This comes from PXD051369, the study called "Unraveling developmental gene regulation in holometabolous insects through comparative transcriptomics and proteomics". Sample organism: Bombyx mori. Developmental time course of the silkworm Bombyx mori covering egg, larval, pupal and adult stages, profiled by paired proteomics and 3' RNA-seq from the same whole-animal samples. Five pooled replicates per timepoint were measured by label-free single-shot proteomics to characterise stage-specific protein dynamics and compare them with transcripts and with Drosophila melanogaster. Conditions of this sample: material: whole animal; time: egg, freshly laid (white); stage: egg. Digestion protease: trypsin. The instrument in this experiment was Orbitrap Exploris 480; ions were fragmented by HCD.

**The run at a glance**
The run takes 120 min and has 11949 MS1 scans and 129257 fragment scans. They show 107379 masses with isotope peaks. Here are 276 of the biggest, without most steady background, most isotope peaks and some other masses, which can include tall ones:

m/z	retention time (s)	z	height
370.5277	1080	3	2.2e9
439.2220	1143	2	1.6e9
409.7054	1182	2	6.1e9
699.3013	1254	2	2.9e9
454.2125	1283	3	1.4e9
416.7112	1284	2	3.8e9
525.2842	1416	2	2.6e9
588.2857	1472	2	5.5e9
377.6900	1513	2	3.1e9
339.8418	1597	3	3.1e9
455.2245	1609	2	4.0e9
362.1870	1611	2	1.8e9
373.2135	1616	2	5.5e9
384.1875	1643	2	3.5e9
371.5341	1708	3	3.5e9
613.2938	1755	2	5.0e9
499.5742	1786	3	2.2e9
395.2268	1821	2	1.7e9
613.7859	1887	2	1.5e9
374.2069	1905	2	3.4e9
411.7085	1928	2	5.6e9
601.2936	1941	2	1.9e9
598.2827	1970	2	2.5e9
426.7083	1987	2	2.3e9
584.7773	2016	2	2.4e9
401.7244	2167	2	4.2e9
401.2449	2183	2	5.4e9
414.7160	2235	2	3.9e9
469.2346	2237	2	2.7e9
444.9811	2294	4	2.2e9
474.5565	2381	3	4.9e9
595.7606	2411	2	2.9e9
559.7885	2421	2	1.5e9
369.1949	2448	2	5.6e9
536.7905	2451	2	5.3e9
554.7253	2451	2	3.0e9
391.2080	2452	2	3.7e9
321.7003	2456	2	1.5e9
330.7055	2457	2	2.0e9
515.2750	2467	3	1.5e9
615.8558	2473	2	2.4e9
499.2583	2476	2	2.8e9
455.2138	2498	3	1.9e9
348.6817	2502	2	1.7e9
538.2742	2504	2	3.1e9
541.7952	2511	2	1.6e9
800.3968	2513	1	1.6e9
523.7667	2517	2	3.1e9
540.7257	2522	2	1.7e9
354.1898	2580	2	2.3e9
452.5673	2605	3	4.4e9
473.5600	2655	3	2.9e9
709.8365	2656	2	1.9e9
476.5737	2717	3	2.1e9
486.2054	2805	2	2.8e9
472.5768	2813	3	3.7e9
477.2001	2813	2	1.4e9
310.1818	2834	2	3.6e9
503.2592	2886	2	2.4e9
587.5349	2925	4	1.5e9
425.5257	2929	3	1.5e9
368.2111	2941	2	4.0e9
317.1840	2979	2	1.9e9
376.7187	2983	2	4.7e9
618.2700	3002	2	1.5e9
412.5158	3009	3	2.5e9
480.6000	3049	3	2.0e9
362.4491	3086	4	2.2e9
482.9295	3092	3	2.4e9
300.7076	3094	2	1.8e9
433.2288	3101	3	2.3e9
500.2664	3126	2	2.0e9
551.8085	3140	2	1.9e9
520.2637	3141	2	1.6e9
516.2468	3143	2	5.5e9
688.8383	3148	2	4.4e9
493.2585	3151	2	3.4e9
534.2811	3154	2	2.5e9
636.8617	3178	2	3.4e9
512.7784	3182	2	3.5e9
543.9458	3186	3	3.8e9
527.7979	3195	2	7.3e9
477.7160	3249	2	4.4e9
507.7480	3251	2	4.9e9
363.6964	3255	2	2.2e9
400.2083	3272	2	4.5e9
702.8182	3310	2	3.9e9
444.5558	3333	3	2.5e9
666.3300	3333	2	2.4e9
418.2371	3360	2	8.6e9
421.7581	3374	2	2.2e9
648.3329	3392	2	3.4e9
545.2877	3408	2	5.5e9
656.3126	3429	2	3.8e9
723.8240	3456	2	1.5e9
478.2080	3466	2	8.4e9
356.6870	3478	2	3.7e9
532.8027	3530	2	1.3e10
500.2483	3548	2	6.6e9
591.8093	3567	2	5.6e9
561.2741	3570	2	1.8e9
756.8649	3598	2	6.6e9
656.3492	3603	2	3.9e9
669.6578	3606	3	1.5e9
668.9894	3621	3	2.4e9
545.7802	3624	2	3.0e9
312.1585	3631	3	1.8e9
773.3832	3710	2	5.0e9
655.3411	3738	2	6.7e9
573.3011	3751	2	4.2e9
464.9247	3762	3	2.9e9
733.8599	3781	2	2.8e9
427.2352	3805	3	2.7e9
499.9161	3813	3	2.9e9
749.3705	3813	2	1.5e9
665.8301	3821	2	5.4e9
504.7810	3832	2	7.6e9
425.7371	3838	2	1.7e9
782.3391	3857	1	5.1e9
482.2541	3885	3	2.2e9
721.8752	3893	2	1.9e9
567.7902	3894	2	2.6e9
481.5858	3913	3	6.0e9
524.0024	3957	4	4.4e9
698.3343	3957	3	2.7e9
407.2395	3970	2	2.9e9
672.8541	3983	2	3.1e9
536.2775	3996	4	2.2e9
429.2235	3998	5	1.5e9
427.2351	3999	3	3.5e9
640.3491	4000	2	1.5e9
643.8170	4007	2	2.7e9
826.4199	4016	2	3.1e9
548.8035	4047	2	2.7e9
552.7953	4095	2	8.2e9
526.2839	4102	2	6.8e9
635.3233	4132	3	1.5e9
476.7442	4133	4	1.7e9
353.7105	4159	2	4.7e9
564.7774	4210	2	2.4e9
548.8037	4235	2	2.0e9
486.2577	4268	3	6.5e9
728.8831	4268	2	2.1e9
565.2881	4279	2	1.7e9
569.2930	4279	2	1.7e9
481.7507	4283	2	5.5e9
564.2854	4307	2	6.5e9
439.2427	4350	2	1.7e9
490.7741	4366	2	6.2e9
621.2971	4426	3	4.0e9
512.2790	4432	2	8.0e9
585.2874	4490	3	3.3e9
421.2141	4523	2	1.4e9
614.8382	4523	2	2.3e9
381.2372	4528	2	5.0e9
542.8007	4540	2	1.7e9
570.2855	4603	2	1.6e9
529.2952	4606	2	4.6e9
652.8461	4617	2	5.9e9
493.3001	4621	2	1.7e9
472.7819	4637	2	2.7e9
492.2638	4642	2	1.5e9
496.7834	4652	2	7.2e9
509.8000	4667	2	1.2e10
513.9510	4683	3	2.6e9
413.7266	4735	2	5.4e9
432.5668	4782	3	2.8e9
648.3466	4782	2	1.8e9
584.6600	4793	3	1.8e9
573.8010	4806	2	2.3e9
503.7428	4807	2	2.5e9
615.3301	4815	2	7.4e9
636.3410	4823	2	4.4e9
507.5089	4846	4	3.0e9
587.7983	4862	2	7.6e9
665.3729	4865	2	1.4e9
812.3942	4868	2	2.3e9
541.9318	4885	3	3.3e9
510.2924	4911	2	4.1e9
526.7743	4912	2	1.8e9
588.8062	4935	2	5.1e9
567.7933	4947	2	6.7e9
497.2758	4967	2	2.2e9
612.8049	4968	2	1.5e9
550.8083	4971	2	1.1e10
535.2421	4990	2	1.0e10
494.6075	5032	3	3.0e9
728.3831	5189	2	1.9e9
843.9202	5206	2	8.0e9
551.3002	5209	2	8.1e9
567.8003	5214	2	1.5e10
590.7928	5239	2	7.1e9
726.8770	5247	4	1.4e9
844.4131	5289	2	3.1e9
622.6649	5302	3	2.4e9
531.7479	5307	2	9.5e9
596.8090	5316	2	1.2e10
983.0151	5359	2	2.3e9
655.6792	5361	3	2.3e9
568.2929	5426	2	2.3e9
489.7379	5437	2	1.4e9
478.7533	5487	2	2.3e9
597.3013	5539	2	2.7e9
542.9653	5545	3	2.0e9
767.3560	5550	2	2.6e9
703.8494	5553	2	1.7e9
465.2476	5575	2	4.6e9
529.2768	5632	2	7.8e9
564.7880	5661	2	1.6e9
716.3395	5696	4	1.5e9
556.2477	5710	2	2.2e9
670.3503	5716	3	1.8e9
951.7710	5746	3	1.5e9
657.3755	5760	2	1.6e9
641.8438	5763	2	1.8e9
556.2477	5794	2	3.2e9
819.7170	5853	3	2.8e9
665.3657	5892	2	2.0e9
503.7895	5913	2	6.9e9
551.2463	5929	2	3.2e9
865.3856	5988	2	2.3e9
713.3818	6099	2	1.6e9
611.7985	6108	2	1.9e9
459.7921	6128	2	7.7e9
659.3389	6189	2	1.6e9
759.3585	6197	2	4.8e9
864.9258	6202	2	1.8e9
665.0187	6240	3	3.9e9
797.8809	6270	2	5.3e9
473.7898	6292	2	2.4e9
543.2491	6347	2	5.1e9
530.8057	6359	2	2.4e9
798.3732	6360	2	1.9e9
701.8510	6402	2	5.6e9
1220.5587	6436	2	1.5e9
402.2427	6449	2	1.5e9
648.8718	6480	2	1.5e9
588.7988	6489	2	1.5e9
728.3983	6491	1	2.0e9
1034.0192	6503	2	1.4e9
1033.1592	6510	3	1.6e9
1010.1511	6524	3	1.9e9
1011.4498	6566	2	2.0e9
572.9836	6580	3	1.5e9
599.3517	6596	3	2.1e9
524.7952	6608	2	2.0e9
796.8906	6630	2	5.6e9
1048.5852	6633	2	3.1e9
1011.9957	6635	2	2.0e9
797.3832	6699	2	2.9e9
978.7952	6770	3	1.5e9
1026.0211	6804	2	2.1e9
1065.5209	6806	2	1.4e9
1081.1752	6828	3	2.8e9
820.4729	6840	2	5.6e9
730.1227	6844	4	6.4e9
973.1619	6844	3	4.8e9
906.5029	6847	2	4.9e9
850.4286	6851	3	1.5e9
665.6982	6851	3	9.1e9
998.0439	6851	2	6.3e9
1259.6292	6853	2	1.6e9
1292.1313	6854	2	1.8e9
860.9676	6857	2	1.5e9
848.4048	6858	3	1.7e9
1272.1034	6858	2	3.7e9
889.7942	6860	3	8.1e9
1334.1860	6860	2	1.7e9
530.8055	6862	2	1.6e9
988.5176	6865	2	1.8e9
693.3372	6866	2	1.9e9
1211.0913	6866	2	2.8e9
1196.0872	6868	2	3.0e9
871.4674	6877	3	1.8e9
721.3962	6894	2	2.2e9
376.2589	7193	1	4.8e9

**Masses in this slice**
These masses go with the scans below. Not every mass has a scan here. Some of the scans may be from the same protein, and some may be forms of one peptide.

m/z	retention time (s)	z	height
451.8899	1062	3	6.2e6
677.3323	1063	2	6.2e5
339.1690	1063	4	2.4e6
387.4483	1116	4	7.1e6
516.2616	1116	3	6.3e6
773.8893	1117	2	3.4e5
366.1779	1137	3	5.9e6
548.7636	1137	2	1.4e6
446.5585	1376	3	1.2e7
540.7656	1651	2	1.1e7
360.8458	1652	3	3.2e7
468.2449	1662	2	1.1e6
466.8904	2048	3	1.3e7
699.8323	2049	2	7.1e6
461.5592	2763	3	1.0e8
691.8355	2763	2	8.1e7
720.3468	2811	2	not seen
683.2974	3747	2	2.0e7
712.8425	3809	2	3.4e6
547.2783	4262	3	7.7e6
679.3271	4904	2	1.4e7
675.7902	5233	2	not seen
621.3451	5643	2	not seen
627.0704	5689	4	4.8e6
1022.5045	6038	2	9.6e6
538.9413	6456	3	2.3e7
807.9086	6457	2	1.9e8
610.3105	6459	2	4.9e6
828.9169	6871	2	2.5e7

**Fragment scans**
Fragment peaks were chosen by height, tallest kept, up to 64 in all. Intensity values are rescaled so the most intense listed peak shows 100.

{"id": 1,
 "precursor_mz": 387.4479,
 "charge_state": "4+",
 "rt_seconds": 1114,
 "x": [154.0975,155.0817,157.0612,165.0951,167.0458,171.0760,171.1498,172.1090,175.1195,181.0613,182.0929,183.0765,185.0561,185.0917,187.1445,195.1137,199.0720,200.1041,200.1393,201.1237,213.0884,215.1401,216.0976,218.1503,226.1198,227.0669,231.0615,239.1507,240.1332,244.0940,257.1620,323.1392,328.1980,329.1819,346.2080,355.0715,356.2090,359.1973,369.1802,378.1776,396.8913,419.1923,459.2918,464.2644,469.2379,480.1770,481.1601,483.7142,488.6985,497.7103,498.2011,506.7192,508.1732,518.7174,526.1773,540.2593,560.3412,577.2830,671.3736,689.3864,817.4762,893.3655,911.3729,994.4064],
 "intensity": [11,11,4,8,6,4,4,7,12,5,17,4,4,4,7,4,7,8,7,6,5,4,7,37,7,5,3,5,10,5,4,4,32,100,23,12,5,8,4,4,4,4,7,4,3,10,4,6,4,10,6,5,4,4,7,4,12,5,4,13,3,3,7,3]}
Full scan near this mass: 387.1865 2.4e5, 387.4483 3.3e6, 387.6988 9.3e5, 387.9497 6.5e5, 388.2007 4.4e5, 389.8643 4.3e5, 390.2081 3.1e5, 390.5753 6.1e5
Best match: NEDDKQKETIQAK, very strong
Source protein: Heat shock 70 kDa protein cognate 4 (BmHSC70-4, Q8N0P2)
Ion assignments: 165.0951 y3-NH3 2+, 172.1090 internal QA-CO, 187.1445 internal TI-CO, 200.1041 internal QA, 200.1393 y2-H2O, 201.1237 y2-NH3, 215.1401 internal TI, 216.0976 a2, 218.1503 y2, 227.0669 b2-NH3, 231.0615 internal DD, 244.0940 b2, 257.1620 internal KQ, 328.1980 y3-H2O, 329.1819 y3-NH3, 346.2080 y3, 396.8913 y10 3+, 459.2918 y4, 464.2644 y8-H2O 2+, 560.3412 y5, 671.3736 y6-H2O, 689.3864 y6, 817.4762 y7

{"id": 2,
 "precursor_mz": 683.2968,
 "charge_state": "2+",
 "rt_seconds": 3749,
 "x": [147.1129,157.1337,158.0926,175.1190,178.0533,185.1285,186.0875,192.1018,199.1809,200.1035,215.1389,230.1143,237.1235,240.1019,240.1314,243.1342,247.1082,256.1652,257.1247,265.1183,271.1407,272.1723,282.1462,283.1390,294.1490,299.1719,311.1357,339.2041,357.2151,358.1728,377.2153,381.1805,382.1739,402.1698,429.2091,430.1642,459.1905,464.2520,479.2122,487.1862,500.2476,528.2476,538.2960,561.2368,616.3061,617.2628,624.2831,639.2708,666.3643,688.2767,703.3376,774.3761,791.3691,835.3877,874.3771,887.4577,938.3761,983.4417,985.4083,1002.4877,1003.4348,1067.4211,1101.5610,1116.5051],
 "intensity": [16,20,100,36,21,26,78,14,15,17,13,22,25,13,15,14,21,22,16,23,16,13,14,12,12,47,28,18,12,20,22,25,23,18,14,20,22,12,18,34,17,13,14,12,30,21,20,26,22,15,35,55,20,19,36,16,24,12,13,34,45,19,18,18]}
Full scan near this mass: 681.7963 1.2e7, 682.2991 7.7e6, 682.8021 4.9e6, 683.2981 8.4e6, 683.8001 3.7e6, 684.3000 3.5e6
Best match: NALESYC[+57.0215]FSM[+15.9949]K, very strong
Source protein: Heat shock 70 kDa protein cognate 4 (BmHSC70-4, Q8N0P2)
Ion assignments: 147.1129 y1, 158.0926 a2, 186.0875 b2, 282.1462 b3-NH3, 294.1490 y2, 299.1719 b3, 381.1805 y3, 464.2520 y4-CH4SO, 528.2476 y4, 617.2628 y10-H2O 2+, 624.2831 y5-CH4SO, 688.2767 y5, 874.3771 y7-CH4SO, 938.3761 y7, 985.4083 b8, 1067.4211 y8, 1116.5051 y9-CH4SO

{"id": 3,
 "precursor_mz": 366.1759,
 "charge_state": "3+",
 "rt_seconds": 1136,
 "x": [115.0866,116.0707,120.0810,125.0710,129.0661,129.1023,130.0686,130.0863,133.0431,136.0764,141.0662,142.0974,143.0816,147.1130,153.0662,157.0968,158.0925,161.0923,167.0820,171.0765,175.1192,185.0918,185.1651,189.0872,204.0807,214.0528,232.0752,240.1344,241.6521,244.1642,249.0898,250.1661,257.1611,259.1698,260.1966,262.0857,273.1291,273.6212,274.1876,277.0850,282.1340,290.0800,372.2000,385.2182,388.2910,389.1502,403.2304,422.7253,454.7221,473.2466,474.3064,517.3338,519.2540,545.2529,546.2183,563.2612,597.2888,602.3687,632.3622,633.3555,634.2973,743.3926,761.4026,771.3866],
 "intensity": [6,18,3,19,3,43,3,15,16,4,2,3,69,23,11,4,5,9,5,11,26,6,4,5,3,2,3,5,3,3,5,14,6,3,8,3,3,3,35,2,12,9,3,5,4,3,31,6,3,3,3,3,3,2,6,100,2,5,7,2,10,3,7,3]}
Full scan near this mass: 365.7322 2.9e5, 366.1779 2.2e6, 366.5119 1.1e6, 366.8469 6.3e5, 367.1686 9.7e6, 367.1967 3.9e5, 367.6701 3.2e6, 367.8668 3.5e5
Best match: STM[+15.9949]EDEKLK, strong
Source protein: Heat shock 70 kDa protein cognate 4 (BmHSC70-4, Q8N0P2)
Ion assignments: 129.1023 y1-H2O, 130.0863 y1-NH3, 147.1130 y1, 161.0923 a2, 171.0765 b2-H2O, 189.0872 b2, 250.1661 y4-H2O 2+, 259.1698 y4 2+, 260.1966 y2, 372.2000 y6-H2O 2+, 388.2910 y3, 422.7253 y7-CH4SO 2+, 454.7221 y7 2+, 517.3338 y4, 632.3622 y5, 743.3926 y6-H2O, 761.4026 y6

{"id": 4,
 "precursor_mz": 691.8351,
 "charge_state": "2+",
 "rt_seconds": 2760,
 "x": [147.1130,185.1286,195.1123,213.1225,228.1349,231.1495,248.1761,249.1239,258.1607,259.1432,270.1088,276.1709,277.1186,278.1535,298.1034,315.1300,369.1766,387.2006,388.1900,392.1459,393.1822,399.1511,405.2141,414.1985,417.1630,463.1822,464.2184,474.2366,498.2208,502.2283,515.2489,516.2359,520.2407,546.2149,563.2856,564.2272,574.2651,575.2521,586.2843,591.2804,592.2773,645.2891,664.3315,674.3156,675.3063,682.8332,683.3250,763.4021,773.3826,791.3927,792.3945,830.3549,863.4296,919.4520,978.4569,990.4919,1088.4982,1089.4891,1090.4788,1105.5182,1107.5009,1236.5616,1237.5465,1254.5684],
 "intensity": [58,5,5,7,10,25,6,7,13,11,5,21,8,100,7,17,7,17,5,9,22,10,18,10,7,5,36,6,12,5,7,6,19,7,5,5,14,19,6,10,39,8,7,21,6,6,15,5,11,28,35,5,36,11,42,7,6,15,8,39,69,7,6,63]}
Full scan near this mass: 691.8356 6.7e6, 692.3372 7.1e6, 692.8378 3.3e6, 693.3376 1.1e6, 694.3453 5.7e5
Best match: KFEDATVQADMK, very strong
Source protein: Heat shock 70 kDa protein cognate 4 (BmHSC70-4, Q8N0P2)
Ion assignments: 147.1130 y1, 228.1349 internal VQ, 248.1761 a2, 249.1239 internal FE-CO, 258.1607 b2-H2O, 259.1432 b2-NH3, 276.1709 b2, 277.1186 internal FE, 278.1535 y2, 315.1300 internal QAD, 387.2006 b3-H2O, 388.1900 b3-NH3, 392.1459 internal FED, 393.1822 y3, 405.2141 b3, 414.1985 internal VQAD, 417.1630 internal EDAT, 463.1822 internal FEDA, 464.2184 y4, 502.2283 b4-H2O, 520.2407 b4, 563.2856 a5, 574.2651 y5-H2O, 575.2521 y5-NH3, 591.2804 b5, 592.2773 y5, 674.3156 b6-H2O, 675.3063 b6-NH3, 682.8332 precursor-H2O 2+, 683.3250 precursor-NH3 2+, 763.4021 a7, 773.3826 b7-H2O, 791.3927 b7, 792.3945 y7, 863.4296 y8, 919.4520 b8, 978.4569 y9, 990.4919 b9, 1088.4982 b10-NH3, 1089.4891 y10-H2O, 1090.4788 y10-NH3, 1105.5182 b10, 1107.5009 y10, 1236.5616 b11, 1237.5465 y11-NH3, 1254.5684 y11

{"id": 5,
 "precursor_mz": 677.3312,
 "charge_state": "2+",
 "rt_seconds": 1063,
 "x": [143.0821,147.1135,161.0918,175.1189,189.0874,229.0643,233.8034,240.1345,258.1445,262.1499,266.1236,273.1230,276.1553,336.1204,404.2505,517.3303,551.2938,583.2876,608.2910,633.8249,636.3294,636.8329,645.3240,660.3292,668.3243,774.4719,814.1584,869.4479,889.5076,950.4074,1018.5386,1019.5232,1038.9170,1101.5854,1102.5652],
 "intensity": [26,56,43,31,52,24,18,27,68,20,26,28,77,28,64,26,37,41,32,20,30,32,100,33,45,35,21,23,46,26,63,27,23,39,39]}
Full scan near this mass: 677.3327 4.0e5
Relative to scan 3, this peptide measures about 257.14 Da heavier. Shared peaks include scan 3's b2 and y1. Shifted by that mass, divided by the ion's charge: that scan's y2 to 517.3303 (y4 here), y4 to 774.4719 (y6 here), y5 to 889.5076 (y7 here), y6 to 1018.5386 (y8 here), y7 2+ to 583.2876 (y9 2+ here).
Best match: STM[+15.9949]EDEKLKEK, very strong
Source protein: Heat shock 70 kDa protein cognate 4 (BmHSC70-4, Q8N0P2)
Ion assignments: 147.1135 y1, 161.0918 a2, 189.0874 b2, 258.1445 y2-H2O, 276.1553 y2, 336.1204 b3, 404.2505 y3, 517.3303 y4, 551.2938 y9-CH4SO 2+, 583.2876 y9 2+, 633.8249 y10 2+, 668.3243 precursor-H2O 2+, 774.4719 y6, 889.5076 y7, 950.4074 b8, 1018.5386 y8, 1101.5854 y9-CH4SO

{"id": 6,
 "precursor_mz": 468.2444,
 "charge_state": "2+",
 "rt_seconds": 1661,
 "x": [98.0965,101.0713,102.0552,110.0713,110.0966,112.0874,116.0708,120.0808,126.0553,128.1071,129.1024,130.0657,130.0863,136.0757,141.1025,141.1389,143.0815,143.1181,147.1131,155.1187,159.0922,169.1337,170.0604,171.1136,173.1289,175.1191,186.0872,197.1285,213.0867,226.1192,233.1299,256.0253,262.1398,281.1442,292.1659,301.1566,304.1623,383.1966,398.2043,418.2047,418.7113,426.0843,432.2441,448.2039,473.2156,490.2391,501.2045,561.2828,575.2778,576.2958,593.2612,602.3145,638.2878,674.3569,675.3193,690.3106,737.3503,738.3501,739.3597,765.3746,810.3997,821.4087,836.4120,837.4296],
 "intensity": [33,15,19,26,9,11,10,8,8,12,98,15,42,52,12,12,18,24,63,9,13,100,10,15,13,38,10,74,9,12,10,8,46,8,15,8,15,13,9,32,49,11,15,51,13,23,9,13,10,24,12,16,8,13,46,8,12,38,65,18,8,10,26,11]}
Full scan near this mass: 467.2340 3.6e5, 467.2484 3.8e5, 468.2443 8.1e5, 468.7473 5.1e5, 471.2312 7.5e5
Best match: no peptide assigned

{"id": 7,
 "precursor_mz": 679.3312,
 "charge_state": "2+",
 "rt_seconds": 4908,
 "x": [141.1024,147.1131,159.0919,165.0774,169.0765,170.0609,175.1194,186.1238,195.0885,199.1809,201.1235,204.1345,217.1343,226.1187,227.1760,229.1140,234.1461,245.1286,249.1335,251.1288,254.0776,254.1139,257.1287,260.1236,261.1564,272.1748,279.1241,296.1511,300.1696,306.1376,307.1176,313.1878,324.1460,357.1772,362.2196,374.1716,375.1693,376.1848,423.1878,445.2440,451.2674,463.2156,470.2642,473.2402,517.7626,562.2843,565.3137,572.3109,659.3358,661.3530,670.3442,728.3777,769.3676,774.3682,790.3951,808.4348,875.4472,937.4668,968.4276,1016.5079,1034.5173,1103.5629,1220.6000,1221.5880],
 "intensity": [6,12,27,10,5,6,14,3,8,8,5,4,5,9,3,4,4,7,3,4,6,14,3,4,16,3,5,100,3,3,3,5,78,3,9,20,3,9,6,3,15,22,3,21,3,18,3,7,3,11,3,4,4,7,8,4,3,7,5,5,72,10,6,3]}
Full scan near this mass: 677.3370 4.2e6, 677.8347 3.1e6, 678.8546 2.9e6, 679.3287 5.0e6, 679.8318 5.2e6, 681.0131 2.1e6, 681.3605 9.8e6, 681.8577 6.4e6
Best match: HWPFEVVSDGGK, very strong
Source protein: Heat shock 70 kDa protein cognate 4 (BmHSC70-4, Q8N0P2)
Ion assignments: 147.1131 y1, 159.0919 immonium W, 186.1238 y2-H2O, 204.1345 y2, 217.1343 internal PF-CO, 245.1286 internal PF, 261.1564 y3, 296.1511 a2, 306.1376 b2-H2O, 324.1460 b2, 374.1716 internal PFE, 376.1848 y4, 463.2156 y5, 473.2402 internal PFEV, 517.7626 y10 2+, 562.2843 y6, 572.3109 internal PFEVV, 661.3530 y7, 790.3951 y8, 937.4668 y9, 1016.5079 y10-H2O, 1034.5173 y10, 1220.6000 y11

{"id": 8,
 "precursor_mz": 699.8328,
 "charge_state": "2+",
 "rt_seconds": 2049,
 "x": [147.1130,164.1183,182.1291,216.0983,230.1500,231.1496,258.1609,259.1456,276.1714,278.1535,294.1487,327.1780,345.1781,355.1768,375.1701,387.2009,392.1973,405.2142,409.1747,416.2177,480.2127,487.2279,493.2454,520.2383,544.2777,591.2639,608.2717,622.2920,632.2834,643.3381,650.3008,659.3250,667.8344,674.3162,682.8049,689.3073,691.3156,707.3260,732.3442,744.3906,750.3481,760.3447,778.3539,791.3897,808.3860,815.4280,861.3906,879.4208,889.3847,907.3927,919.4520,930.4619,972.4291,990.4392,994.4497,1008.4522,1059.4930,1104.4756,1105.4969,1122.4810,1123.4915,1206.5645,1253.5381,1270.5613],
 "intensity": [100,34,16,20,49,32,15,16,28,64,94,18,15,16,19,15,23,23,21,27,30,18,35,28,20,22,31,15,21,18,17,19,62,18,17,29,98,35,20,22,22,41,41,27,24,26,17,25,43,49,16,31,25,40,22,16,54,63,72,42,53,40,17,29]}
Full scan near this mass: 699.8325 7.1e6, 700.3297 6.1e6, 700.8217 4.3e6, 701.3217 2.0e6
Compared with scan 4, the neutral mass is about 16.00 Da heavier. The peaks in common include that scan's b2, b3, b4, b7, b8, b10 and y1. Moved by the same mass: that scan's y2 to 294.1487, y3 to 409.1747, y4 to 480.2127, y5 to 608.2717, y7 to 808.3860.
Best match: KFEDATVQADM[+15.9949]K, very strong
Source protein: Heat shock 70 kDa protein cognate 4 (BmHSC70-4, Q8N0P2)
Ion assignments: 147.1130 y1, 230.1500 y2-CH4SO, 258.1609 b2-H2O, 259.1456 b2-NH3, 276.1714 b2, 294.1487 y2, 345.1781 y3-CH4SO, 387.2009 b3-H2O, 405.2142 b3, 409.1747 y3, 480.2127 y4, 487.2279 b9-NH3 2+, 520.2383 b4, 608.2717 y5, 643.3381 y6-CH4SO, 667.8344 precursor-CH4SO 2+, 674.3162 b6-H2O, 691.3156 precursor-NH3 2+, 744.3906 y7-CH4SO, 791.3897 b7, 808.3860 y7, 815.4280 y8-CH4SO, 879.4208 y8, 919.4520 b8, 994.4497 y9, 1059.4930 y10-CH4SO, 1105.4969 b10, 1123.4915 y10, 1206.5645 y11-CH4SO, 1253.5381 y11-NH3, 1270.5613 y11

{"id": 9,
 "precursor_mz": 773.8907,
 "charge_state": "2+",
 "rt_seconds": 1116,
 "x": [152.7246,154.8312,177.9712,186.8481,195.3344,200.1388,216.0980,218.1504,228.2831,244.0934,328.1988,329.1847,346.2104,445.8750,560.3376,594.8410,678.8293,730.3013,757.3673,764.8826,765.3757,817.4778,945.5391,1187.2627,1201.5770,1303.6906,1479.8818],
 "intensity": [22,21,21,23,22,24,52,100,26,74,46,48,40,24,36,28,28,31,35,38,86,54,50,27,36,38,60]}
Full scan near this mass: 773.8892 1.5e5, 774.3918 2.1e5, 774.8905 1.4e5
The same neutral mass as scan 1, at another charge and at about the same time. The peaks in common include scan 1's b2, y2, y3, y5 and y7.
Best match: NEDDKQKETIQAK, very strong
Source protein: Heat shock 70 kDa protein cognate 4 (BmHSC70-4, Q8N0P2)
Ion assignments: 200.1388 y2-H2O, 216.0980 a2, 218.1504 y2, 244.0934 b2, 328.1988 y3-H2O, 329.1847 y3-NH3, 346.2104 y3, 560.3376 y5, 594.8410 y10 2+, 730.3013 b6, 764.8826 precursor-H2O 2+, 765.3757 precursor-NH3 2+, 817.4778 y7, 945.5391 y8, 1201.5770 b10, 1303.6906 y11

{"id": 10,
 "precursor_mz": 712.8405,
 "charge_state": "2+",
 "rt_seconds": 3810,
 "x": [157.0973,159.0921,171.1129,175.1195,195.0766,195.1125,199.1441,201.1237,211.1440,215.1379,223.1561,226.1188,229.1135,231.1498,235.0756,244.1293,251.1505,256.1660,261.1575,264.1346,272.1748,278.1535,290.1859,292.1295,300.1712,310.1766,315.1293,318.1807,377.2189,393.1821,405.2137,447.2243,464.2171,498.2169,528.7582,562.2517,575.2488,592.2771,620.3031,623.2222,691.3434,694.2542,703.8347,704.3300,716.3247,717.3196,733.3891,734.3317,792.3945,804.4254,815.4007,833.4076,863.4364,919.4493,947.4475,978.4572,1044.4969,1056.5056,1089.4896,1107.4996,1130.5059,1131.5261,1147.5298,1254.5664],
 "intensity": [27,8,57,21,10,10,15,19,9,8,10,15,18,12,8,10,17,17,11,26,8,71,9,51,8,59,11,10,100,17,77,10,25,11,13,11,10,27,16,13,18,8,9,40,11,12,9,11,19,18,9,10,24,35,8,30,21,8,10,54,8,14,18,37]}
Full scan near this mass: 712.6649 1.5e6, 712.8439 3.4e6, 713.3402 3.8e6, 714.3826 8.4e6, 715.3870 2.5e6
Against scan 4, this peptide measures about 42.01 Da heavier. Shared peaks include scan 4's y3, y4, y5, y7, y8, y9, y10 and y11. Moved by the same mass: scan 4's b2 to 318.1807, b3 to 447.2243, b4 to 562.2517, b7 to 833.4076, b10 to 1147.5298.
Best match: [+42.0106]-KFEDATVQADMK, strong
Source protein: Heat shock 70 kDa protein cognate 4 (BmHSC70-4, Q8N0P2)
Ion assignments: 171.1129 b1, 201.1237 internal TV, 278.1535 y2, 290.1859 a2, 300.1712 b2-H2O, 315.1293 internal QAD, 318.1807 b2, 393.1821 y3, 447.2243 b3, 464.2171 y4, 562.2517 b4, 575.2488 y5-NH3, 592.2771 y5, 691.3434 y6, 703.8347 precursor-H2O 2+, 704.3300 precursor-NH3 2+, 716.3247 b6-H2O, 734.3317 b6, 792.3945 y7, 815.4007 b7-H2O, 833.4076 b7, 863.4364 y8, 978.4572 y9, 1089.4896 y10-H2O, 1107.4996 y10, 1130.5059 b10-NH3, 1147.5298 b10, 1254.5664 y11

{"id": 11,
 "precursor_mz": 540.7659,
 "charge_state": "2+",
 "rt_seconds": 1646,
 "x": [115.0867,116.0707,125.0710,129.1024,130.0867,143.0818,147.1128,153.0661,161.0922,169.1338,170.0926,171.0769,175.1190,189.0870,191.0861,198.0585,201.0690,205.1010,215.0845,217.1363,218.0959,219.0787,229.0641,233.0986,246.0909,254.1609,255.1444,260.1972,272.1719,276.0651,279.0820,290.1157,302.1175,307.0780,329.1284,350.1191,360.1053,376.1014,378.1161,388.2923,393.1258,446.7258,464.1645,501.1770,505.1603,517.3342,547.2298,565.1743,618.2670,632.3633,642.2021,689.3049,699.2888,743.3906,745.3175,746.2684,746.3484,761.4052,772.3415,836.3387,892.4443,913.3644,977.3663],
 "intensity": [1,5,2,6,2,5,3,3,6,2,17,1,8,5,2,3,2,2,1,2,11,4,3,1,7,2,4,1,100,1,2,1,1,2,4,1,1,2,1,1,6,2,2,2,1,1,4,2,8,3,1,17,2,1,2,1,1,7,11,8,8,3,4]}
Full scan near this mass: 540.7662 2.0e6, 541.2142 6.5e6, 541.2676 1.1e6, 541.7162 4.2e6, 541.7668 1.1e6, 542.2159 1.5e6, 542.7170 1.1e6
Against scan 3, the neutral mass is about 15.99 Da lighter. The peaks in common include that scan's b2, y1, y2, y3, y4, y5 and y6. Shifted by that mass, divided by the ion's charge: scan 3's y7 2+ to 446.7258.
Best match: STMEDEKLK, strong
Source protein: Heat shock 70 kDa protein cognate 4 (BmHSC70-4, Q8N0P2)
Ion assignments: 129.1024 y1-H2O, 130.0867 y1-NH3, 147.1128 y1, 161.0922 a2, 171.0769 b2-H2O, 189.0870 b2, 260.1972 y2, 302.1175 b3-H2O, 388.2923 y3, 446.7258 y7 2+, 517.3342 y4, 632.3633 y5, 743.3906 y6-H2O, 761.4052 y6, 892.4443 y7

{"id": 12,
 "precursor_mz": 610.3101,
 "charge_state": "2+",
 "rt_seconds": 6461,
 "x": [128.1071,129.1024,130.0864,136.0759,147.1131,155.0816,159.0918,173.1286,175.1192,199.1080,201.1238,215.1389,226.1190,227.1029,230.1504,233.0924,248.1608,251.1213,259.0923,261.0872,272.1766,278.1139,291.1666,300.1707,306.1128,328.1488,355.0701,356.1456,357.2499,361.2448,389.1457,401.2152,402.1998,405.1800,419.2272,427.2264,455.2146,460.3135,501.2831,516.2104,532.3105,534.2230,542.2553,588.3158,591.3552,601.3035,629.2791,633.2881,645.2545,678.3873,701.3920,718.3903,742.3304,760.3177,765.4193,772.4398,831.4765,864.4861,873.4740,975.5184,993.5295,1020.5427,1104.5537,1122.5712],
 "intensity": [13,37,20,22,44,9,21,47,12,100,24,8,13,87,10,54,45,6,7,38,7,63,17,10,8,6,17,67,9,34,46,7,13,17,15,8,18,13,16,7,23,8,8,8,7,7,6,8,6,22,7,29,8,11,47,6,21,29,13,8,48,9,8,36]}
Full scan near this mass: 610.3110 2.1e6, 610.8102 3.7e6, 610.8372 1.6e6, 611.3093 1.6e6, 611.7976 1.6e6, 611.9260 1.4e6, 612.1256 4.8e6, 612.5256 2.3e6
Best match: PEEVSSMVLTK, strong
Source protein: Heat shock 70 kDa protein cognate 4 (BmHSC70-4, Q8N0P2)
Ion assignments: 129.1024 y1-H2O, 130.0864 y1-NH3, 147.1131 y1, 199.1080 a2, 215.1389 internal LT, 227.1029 b2, 230.1504 y2-H2O, 248.1608 y2, 259.0923 internal EE, 306.1128 internal SSM, 328.1488 a3, 356.1456 b3, 361.2448 y3, 405.1800 internal VSSM, 455.2146 b4, 460.3135 y4, 591.3552 y5, 629.2791 b6, 678.3873 y6, 760.3177 b7, 765.4193 y7, 864.4861 y8, 975.5184 y9-H2O, 993.5295 y9, 1104.5537 y10-H2O, 1122.5712 y10

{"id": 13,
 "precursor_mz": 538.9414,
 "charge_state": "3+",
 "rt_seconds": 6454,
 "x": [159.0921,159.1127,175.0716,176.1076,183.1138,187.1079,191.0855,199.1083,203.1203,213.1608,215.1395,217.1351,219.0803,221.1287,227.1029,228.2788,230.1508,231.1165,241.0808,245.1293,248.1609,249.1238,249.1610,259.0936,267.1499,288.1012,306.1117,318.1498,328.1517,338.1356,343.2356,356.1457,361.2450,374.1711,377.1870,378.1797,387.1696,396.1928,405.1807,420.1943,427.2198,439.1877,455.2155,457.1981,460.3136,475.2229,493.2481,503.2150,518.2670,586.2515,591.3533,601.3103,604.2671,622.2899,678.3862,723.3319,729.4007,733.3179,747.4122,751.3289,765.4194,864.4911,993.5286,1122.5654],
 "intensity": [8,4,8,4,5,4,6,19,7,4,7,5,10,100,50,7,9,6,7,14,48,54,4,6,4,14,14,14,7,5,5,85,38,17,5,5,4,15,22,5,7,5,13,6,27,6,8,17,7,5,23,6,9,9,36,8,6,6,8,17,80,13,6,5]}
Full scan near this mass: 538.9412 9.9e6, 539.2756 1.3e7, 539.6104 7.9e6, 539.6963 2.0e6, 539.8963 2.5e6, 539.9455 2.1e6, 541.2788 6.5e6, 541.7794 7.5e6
Relative to scan 12, this peptide measures about 395.20 Da heavier. Recurring here: scan 12's y3, y4, y5, y6, y7, y8, y9 and y10. Moved by the same mass: that scan's b2 to 622.2899 (b5 here), b3 to 751.3289 (b6 here).
Best match: TFFPEEVSSMVLTK, very strong
Source protein: Heat shock 70 kDa protein cognate 4 (BmHSC70-4, Q8N0P2)
Ion assignments: 159.1127 internal VS-CO, 175.0716 internal SS, 187.1079 internal VS, 191.0855 internal SM-CO, 199.1083 internal PE-CO, 203.1203 internal MV-CO, 213.1608 internal VL, 215.1395 internal LT, 217.1351 internal FP-CO, 219.0803 internal SM, 221.1287 a2, 227.1029 internal PE, 230.1508 y2-H2O, 231.1165 internal MV, 241.0808 internal EE-H2O, 245.1293 internal FP, 248.1609 y2, 249.1238 b2, 259.0936 internal EE, 288.1012 internal SSM-H2O, 306.1117 internal SSM, 318.1498 internal SMV, 338.1356 internal PEE-H2O, 343.2356 y3-H2O, 356.1457 internal PEE, 361.2450 y3, 374.1711 internal FPE, 378.1797 b3-H2O, 396.1928 b3, 405.1807 internal VSSM, 455.2155 internal PEEV, 460.3136 y4, 493.2481 b4, 503.2150 internal FPEE, 591.3533 y5, 601.3103 y11-H2O 2+, 622.2899 b5, 678.3862 y6, 723.3319 a6, 733.3179 b6-H2O, 747.4122 y7-H2O, 751.3289 b6, 765.4194 y7, 864.4911 y8, 993.5286 y9, 1122.5654 y10

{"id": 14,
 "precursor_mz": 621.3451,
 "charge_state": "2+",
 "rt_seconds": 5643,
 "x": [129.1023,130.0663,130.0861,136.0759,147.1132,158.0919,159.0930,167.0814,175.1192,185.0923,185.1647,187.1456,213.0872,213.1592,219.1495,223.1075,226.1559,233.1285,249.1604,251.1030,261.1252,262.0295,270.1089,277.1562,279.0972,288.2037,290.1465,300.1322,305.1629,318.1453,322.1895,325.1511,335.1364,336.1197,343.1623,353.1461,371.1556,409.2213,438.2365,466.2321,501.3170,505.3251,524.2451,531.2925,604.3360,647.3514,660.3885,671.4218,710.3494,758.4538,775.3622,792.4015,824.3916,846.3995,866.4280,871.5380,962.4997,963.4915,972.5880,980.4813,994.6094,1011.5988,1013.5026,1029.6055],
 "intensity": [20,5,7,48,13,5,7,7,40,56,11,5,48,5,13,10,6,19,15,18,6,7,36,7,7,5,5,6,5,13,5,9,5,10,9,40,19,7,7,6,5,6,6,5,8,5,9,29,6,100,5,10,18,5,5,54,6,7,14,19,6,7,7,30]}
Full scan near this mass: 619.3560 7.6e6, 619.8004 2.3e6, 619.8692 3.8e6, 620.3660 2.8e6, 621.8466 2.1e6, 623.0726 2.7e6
Best match: [+26.0157]-DAGTISGLNVLR, strong
Source protein: Heat shock 70 kDa protein cognate 4 (BmHSC70-4, Q8N0P2)
Ion assignments: 158.0919 y1-NH3, 175.1192 y1, 185.0923 a2, 185.1647 internal VL-CO, 213.0872 b2, 213.1592 internal VL, 270.1089 b3, 288.2037 y2, 343.1623 a4, 353.1461 b4-H2O, 371.1556 b4, 466.2321 b5-H2O, 501.3170 y4, 671.4218 y6, 758.4538 y7, 871.5380 y8, 972.5880 y9, 1011.5988 y10-H2O, 1029.6055 y10

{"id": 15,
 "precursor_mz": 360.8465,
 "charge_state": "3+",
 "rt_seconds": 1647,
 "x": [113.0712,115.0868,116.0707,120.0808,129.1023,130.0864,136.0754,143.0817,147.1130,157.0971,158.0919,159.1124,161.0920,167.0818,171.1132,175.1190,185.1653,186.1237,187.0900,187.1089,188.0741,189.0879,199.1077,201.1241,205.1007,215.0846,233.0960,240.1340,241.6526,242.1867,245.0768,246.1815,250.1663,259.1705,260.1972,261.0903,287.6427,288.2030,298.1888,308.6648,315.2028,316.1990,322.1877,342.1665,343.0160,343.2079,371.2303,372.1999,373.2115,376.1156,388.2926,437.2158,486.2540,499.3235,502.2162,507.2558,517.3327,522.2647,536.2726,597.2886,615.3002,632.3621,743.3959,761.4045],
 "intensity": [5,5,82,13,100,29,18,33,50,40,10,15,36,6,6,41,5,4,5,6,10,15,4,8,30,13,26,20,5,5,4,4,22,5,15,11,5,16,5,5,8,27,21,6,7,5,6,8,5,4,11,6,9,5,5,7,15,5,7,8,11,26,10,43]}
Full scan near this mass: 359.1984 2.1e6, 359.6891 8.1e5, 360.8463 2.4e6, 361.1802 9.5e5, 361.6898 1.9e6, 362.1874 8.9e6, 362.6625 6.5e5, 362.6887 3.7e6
Same neutral mass as scan 11, in a different charge state and at about the same time. Shared peaks include scan 11's b2, y1, y2, y3, y4, y5 and y6.
Best match: STMEDEKLK, very strong
Source protein: Heat shock 70 kDa protein cognate 4 (BmHSC70-4, Q8N0P2)
Ion assignments: 129.1023 y1-H2O, 130.0864 y1-NH3, 147.1130 y1, 161.0920 a2, 189.0879 b2, 242.1867 y2-H2O, 250.1663 y4-H2O 2+, 259.1705 y4 2+, 260.1972 y2, 371.2303 internal EKL, 372.1999 y6-H2O 2+, 376.1156 internal MED, 388.2926 y3, 486.2540 internal DEKL, 499.3235 y4-H2O, 502.2162 internal EDEK, 517.3327 y4, 632.3621 y5, 743.3959 y6-H2O, 761.4045 y6

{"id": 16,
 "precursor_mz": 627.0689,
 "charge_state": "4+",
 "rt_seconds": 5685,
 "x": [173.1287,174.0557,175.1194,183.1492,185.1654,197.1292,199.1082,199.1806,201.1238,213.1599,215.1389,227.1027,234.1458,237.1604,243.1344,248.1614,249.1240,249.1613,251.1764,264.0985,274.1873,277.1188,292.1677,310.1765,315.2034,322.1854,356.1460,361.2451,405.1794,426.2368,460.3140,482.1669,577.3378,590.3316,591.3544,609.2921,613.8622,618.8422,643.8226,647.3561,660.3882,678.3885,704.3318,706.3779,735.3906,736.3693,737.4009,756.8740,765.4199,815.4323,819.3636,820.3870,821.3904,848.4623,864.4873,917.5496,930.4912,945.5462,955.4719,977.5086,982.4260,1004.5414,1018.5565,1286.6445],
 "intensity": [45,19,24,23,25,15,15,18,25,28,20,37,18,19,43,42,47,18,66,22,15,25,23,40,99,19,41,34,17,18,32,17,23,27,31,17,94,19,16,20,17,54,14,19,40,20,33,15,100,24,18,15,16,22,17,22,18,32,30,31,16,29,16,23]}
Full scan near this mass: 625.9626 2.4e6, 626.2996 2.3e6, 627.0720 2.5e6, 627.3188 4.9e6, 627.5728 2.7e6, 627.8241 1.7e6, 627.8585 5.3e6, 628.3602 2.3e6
Relative to scan 13, this peptide measures about 890.44 Da heavier. The peaks in common include that scan's y2, y3, y4, y5, y6, y7 and y8. Moved by the same mass: scan 13's b3 to 1286.6445 (b11 here).
Best match: VAYKGEDKTFFPEEVSSMVLTK, strong
Source protein: Heat shock 70 kDa protein cognate 4 (BmHSC70-4, Q8N0P2)
Ion assignments: 248.1614 y2, 356.1460 internal PEE, 361.2451 y3, 405.1794 internal VSSM, 460.3140 y4, 591.3544 y5, 643.8226 b11 2+, 678.3885 y6, 756.8740 b13 2+, 765.4199 y7, 821.3904 b14 2+, 864.4873 y8, 1286.6445 b11

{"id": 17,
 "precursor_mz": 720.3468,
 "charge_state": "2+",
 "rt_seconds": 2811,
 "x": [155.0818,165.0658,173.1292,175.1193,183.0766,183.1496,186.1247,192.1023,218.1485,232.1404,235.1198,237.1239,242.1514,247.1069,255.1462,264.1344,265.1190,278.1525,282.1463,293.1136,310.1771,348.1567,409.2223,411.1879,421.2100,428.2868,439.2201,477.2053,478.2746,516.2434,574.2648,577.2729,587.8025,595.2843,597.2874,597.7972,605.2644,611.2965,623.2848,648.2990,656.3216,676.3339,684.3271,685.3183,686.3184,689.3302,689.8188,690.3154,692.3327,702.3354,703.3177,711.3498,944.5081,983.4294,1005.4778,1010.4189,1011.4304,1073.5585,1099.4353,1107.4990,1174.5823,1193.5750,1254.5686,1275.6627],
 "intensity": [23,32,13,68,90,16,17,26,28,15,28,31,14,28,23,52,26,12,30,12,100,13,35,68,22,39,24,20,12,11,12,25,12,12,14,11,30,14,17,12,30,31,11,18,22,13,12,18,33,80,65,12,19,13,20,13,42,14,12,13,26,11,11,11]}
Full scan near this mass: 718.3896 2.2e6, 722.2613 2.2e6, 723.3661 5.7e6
Best match: K[+57.0215]FEDATVQADMK, weak
Source protein: Heat shock 70 kDa protein cognate 4 (BmHSC70-4, Q8N0P2), if the peptide is right
Ion assignments: 278.1525 y2, 574.2648 y5-H2O, 648.2990 b5, 1107.4990 y10, 1254.5686 y11

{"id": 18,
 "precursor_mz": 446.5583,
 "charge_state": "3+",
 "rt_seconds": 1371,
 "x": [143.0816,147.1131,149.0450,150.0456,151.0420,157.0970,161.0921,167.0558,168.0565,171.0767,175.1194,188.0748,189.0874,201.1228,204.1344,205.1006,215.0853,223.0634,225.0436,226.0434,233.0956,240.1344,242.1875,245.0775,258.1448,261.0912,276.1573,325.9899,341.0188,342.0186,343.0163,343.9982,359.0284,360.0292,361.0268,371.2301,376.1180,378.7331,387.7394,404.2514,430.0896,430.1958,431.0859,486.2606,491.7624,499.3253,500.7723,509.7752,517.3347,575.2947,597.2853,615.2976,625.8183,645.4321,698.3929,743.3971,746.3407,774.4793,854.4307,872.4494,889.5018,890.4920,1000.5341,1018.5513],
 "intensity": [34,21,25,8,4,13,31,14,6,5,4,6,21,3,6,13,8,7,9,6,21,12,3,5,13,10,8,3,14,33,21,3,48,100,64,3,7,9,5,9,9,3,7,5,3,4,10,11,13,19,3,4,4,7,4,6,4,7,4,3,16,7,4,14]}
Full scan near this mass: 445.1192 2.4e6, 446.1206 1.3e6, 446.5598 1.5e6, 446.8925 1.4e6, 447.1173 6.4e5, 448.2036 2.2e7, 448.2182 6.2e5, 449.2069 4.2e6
Against scan 5, this peptide measures about 15.99 Da lighter. The peaks in common include scan 5's b2, y1, y2, y3, y4, y6, y7 and y8. Shifted by that mass, divided by the ion's charge: scan 5's y9 2+ to 575.2947, y10 2+ to 625.8183.
Best match: STMEDEKLKEK, very strong
Source protein: Heat shock 70 kDa protein cognate 4 (BmHSC70-4, Q8N0P2)
Ion assignments: 147.1131 y1, 161.0921 a2, 171.0767 b2-H2O, 189.0874 b2, 258.1448 y2-H2O, 276.1573 y2, 371.2301 internal EKL, 376.1180 internal MED, 378.7331 y6-H2O 2+, 387.7394 y6 2+, 404.2514 y3, 486.2606 internal DEKL, 499.3253 y4-H2O, 500.7723 y8-H2O 2+, 509.7752 y8 2+, 517.3347 y4, 575.2947 y9 2+, 625.8183 y10 2+, 645.4321 y5, 774.4793 y6, 889.5018 y7, 1000.5341 y8-H2O, 1018.5513 y8

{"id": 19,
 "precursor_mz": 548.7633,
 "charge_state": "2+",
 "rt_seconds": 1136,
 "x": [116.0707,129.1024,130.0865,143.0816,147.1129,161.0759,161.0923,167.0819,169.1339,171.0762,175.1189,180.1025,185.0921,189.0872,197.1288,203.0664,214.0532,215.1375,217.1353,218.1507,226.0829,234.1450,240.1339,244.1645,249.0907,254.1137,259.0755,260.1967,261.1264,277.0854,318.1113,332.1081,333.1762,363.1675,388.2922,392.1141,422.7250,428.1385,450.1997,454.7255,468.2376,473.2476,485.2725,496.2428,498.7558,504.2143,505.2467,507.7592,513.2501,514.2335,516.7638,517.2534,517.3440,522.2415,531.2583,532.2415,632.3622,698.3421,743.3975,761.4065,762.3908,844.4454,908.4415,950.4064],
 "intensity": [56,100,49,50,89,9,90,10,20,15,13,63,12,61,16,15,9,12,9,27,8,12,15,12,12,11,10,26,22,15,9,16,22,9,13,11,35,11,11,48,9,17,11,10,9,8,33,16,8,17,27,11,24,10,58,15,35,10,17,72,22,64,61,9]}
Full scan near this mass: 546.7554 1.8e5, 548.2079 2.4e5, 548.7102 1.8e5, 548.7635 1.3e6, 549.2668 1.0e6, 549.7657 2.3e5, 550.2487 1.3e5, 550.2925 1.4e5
Same neutral mass as scan 3, in a different charge state and at about the same time. The peaks in common include scan 3's b2, y1, y2, y3, y5, y6 and y7 2+.
Best match: STM[+15.9949]EDEKLK, very strong
Source protein: Heat shock 70 kDa protein cognate 4 (BmHSC70-4, Q8N0P2)
Ion assignments: 129.1024 y1-H2O, 130.0865 y1-NH3, 147.1129 y1, 161.0923 a2, 171.0762 b2-H2O, 189.0872 b2, 249.0907 internal TM[+15.9949], 259.0755 internal M[+15.9949]E-H2O, 260.1967 y2, 277.0854 internal M[+15.9949]E, 318.1113 b3-H2O, 388.2922 y3, 392.1141 internal M[+15.9949]ED, 422.7250 y7-CH4SO 2+, 454.7255 y7 2+, 473.2476 y8-CH4SO 2+, 496.2428 y8-H2O 2+, 505.2467 y8 2+, 516.7638 precursor-CH4SO 2+, 632.3622 y5, 743.3975 y6-H2O, 761.4065 y6, 844.4454 y7-CH4SO, 908.4415 y7, 950.4064 b8

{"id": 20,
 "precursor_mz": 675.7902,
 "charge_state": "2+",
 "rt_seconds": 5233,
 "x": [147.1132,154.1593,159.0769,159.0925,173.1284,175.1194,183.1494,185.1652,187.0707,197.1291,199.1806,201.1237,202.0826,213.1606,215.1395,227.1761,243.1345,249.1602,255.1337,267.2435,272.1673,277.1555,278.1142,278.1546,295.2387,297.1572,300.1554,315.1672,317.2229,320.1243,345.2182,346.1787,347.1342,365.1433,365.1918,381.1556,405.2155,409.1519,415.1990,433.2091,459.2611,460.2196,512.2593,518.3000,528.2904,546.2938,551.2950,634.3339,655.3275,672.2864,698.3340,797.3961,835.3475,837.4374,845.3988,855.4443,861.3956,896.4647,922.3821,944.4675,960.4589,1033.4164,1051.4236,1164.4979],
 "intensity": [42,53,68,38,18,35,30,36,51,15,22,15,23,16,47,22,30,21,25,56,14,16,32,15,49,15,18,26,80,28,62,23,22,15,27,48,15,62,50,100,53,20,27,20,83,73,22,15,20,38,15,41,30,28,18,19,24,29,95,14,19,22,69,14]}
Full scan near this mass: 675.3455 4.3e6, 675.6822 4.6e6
Best match: N[+0.9840]ALESYC[+57.0215]FSMK, strong
Source protein: Heat shock 70 kDa protein cognate 4 (BmHSC70-4, Q8N0P2)
Ion assignments: 147.1132 y1, 159.0769 a2, 187.0707 b2, 278.1546 y2, 300.1554 b3, 365.1918 y3, 512.2593 y4, 672.2864 y5, 835.3475 y6, 922.3821 y7, 1033.4164 y8-H2O, 1051.4236 y8, 1164.4979 y9

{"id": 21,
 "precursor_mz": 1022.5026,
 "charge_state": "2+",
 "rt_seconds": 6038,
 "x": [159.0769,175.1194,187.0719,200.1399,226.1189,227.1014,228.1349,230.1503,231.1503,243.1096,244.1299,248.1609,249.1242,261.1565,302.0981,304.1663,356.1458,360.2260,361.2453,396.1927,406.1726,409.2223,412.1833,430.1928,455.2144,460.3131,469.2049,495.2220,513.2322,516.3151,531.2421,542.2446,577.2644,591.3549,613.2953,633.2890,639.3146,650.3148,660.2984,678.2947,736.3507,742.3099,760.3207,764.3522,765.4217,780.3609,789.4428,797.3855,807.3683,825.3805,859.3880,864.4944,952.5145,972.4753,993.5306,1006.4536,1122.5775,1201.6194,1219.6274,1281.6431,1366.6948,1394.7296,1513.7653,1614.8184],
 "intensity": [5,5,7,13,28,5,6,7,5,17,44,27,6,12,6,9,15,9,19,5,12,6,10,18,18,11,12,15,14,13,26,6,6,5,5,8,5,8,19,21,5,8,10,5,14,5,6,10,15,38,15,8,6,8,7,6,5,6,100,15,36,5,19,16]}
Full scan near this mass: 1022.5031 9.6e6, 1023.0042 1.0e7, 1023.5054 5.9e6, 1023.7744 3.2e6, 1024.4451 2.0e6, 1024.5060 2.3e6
Against scan 13, the neutral mass is about 429.19 Da heavier. Recurring here: that scan's y2, y3, y4, y5, y7, y8, y9 and y10. Shifted by that mass: that scan's b3 to 825.3805 (b7 here).
Best match: GEDKTFFPEEVSSMVLTK, very strong
Source protein: Heat shock 70 kDa protein cognate 4 (BmHSC70-4, Q8N0P2)
Ion assignments: 159.0769 a2, 187.0719 b2, 227.1014 internal PE, 230.1503 y2-H2O, 244.1299 internal DK, 248.1609 y2, 249.1242 internal TF, 302.0981 b3, 356.1458 internal PEE, 361.2453 y3, 396.1927 internal TFF, 412.1833 b4-H2O, 430.1928 b4, 455.2144 internal PEEV, 460.3131 y4, 513.2322 b5-H2O, 531.2421 b5, 542.2446 internal PEEVS, 591.3549 y5, 660.2984 b6-H2O, 765.4217 y7, 797.3855 a7, 807.3683 b7-H2O, 825.3805 b7, 864.4944 y8, 993.5306 y9, 1122.5775 y10, 1201.6194 y11-H2O, 1219.6274 y11, 1366.6948 y12, 1513.7653 y13, 1614.8184 y14

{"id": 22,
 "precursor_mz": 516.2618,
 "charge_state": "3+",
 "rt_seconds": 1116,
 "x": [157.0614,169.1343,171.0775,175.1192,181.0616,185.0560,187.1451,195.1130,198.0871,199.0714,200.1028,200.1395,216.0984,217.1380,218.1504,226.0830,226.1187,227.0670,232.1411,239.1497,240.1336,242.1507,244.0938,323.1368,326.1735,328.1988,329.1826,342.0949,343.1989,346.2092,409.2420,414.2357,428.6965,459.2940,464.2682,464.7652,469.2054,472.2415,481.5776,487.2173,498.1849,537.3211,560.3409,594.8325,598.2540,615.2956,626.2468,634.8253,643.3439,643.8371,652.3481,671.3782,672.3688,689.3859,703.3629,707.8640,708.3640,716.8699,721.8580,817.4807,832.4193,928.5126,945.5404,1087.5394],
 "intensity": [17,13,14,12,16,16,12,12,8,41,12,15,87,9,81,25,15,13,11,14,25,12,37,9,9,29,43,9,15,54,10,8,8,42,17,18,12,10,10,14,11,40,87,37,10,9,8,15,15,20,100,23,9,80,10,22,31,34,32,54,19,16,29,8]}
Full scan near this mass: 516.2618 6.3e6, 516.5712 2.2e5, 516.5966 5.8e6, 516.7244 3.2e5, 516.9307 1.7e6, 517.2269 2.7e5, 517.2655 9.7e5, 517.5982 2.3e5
Same neutral mass as scan 1, in a different charge state and at about the same time. The peaks in common include scan 1's b2, y2, y3, y4, y5, y6 and y7.
Best match: NEDDKQKETIQAK, very strong
Source protein: Heat shock 70 kDa protein cognate 4 (BmHSC70-4, Q8N0P2)
Ion assignments: 200.1028 internal QA, 200.1395 y2-H2O, 216.0984 a2, 218.1504 y2, 226.0830 b2-H2O, 227.0670 b2-NH3, 242.1507 internal IQ, 244.0938 b2, 328.1988 y3-H2O, 329.1826 y3-NH3, 342.0949 b3-NH3, 343.1989 internal TIQ, 346.2092 y3, 409.2420 y7 2+, 414.2357 internal TIQA, 459.2940 y4, 464.2682 y8-H2O 2+, 464.7652 y8-NH3 2+, 472.2415 internal ETIQ, 487.2173 internal DDKQ, 537.3211 y9 2+, 560.3409 y5, 594.8325 y10 2+, 643.3439 y11-H2O 2+, 643.8371 y11-NH3 2+, 652.3481 y11 2+, 671.3782 y6-H2O, 689.3859 y6, 707.8640 y12-H2O 2+, 708.3640 y12-H2O 2+ iso1, 716.8699 y12 2+, 817.4807 y7, 928.5126 y8-NH3, 945.5404 y8

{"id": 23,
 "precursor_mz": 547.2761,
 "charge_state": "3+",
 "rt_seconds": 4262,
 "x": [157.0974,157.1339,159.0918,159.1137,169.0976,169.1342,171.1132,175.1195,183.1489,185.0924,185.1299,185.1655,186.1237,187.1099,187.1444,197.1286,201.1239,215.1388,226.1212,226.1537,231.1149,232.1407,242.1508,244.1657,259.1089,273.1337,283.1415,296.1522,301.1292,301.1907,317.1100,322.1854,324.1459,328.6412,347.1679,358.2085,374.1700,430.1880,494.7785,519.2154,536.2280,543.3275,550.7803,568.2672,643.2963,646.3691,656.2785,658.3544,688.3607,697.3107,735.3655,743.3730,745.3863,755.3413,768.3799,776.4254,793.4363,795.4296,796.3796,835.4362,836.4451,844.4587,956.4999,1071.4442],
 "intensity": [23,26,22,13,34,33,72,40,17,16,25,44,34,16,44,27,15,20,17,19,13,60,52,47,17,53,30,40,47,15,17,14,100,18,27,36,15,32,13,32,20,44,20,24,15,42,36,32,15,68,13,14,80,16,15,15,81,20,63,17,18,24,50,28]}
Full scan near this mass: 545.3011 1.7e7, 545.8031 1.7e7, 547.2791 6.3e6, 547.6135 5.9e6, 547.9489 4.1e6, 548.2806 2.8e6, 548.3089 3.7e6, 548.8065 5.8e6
Best match: HWPFEVVSDGGK[+57.0215]PK, very weak
Source protein: Heat shock 70 kDa protein cognate 4 (BmHSC70-4, Q8N0P2), if the peptide is right
Ion assignments: 159.0918 immonium W, 226.1537 y2-H2O, 244.1657 y2, 296.1522 a2, 317.1100 internal SDGG, 324.1459 b2, 374.1700 internal PFE, 543.3275 y5, 568.2672 b4, 658.3544 y6, 697.3107 b5, 743.3730 y13-NH3 2+, 745.3863 y7, 768.3799 a6, 796.3796 b6, 844.4587 y8

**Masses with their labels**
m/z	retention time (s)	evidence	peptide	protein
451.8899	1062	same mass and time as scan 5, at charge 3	STM[+15.9949]EDEKLKEK	BmHSC70-4
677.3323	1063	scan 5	STM[+15.9949]EDEKLKEK	BmHSC70-4
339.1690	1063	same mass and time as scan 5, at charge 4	STM[+15.9949]EDEKLKEK	BmHSC70-4
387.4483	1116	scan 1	NEDDKQKETIQAK	BmHSC70-4
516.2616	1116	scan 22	NEDDKQKETIQAK	BmHSC70-4
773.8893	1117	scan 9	NEDDKQKETIQAK	BmHSC70-4
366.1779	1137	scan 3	STM[+15.9949]EDEKLK	BmHSC70-4
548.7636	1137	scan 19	STM[+15.9949]EDEKLK	BmHSC70-4
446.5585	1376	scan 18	STMEDEKLKEK	BmHSC70-4
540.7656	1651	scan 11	STMEDEKLK	BmHSC70-4
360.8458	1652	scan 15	STMEDEKLK	BmHSC70-4
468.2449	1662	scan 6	unassigned	-
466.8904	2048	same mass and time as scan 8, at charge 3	KFEDATVQADM[+15.9949]K	BmHSC70-4
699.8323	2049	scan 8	KFEDATVQADM[+15.9949]K	BmHSC70-4
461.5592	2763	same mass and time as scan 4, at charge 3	KFEDATVQADMK	BmHSC70-4
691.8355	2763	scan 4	KFEDATVQADMK	BmHSC70-4
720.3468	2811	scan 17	K[+57.0215]FEDATVQADMK (only a guess)	BmHSC70-4, if the peptide is right
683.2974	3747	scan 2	NALESYC[+57.0215]FSM[+15.9949]K	BmHSC70-4
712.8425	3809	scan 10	[+42.0106]-KFEDATVQADMK	BmHSC70-4
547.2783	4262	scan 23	HWPFEVVSDGGK[+57.0215]PK (only a guess)	BmHSC70-4, if the peptide is right
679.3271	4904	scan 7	HWPFEVVSDGGK	BmHSC70-4
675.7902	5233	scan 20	N[+0.9840]ALESYC[+57.0215]FSMK	BmHSC70-4
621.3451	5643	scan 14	[+26.0157]-DAGTISGLNVLR	BmHSC70-4
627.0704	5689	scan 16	VAYKGEDKTFFPEEVSSMVLTK	BmHSC70-4
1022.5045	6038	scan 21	GEDKTFFPEEVSSMVLTK	BmHSC70-4
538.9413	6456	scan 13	TFFPEEVSSMVLTK	BmHSC70-4
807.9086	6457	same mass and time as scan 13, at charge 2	TFFPEEVSSMVLTK	BmHSC70-4
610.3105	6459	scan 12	PEEVSSMVLTK	BmHSC70-4
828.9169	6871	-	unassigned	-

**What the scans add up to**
- Scans 1, 2, 3, 4, 5, 7, 8, 9, 10, 11, 12, 13, 14, 15, 16, 18, 19, 20, 21 and 22: 11 peptides of Heat shock 70 kDa protein cognate 4 (BmHSC70-4, Q8N0P2). These scans cover residues 77-100, 105-126, 160-171 and 527-561 of its 649 residues. Scans 17 and 23 may belong here too.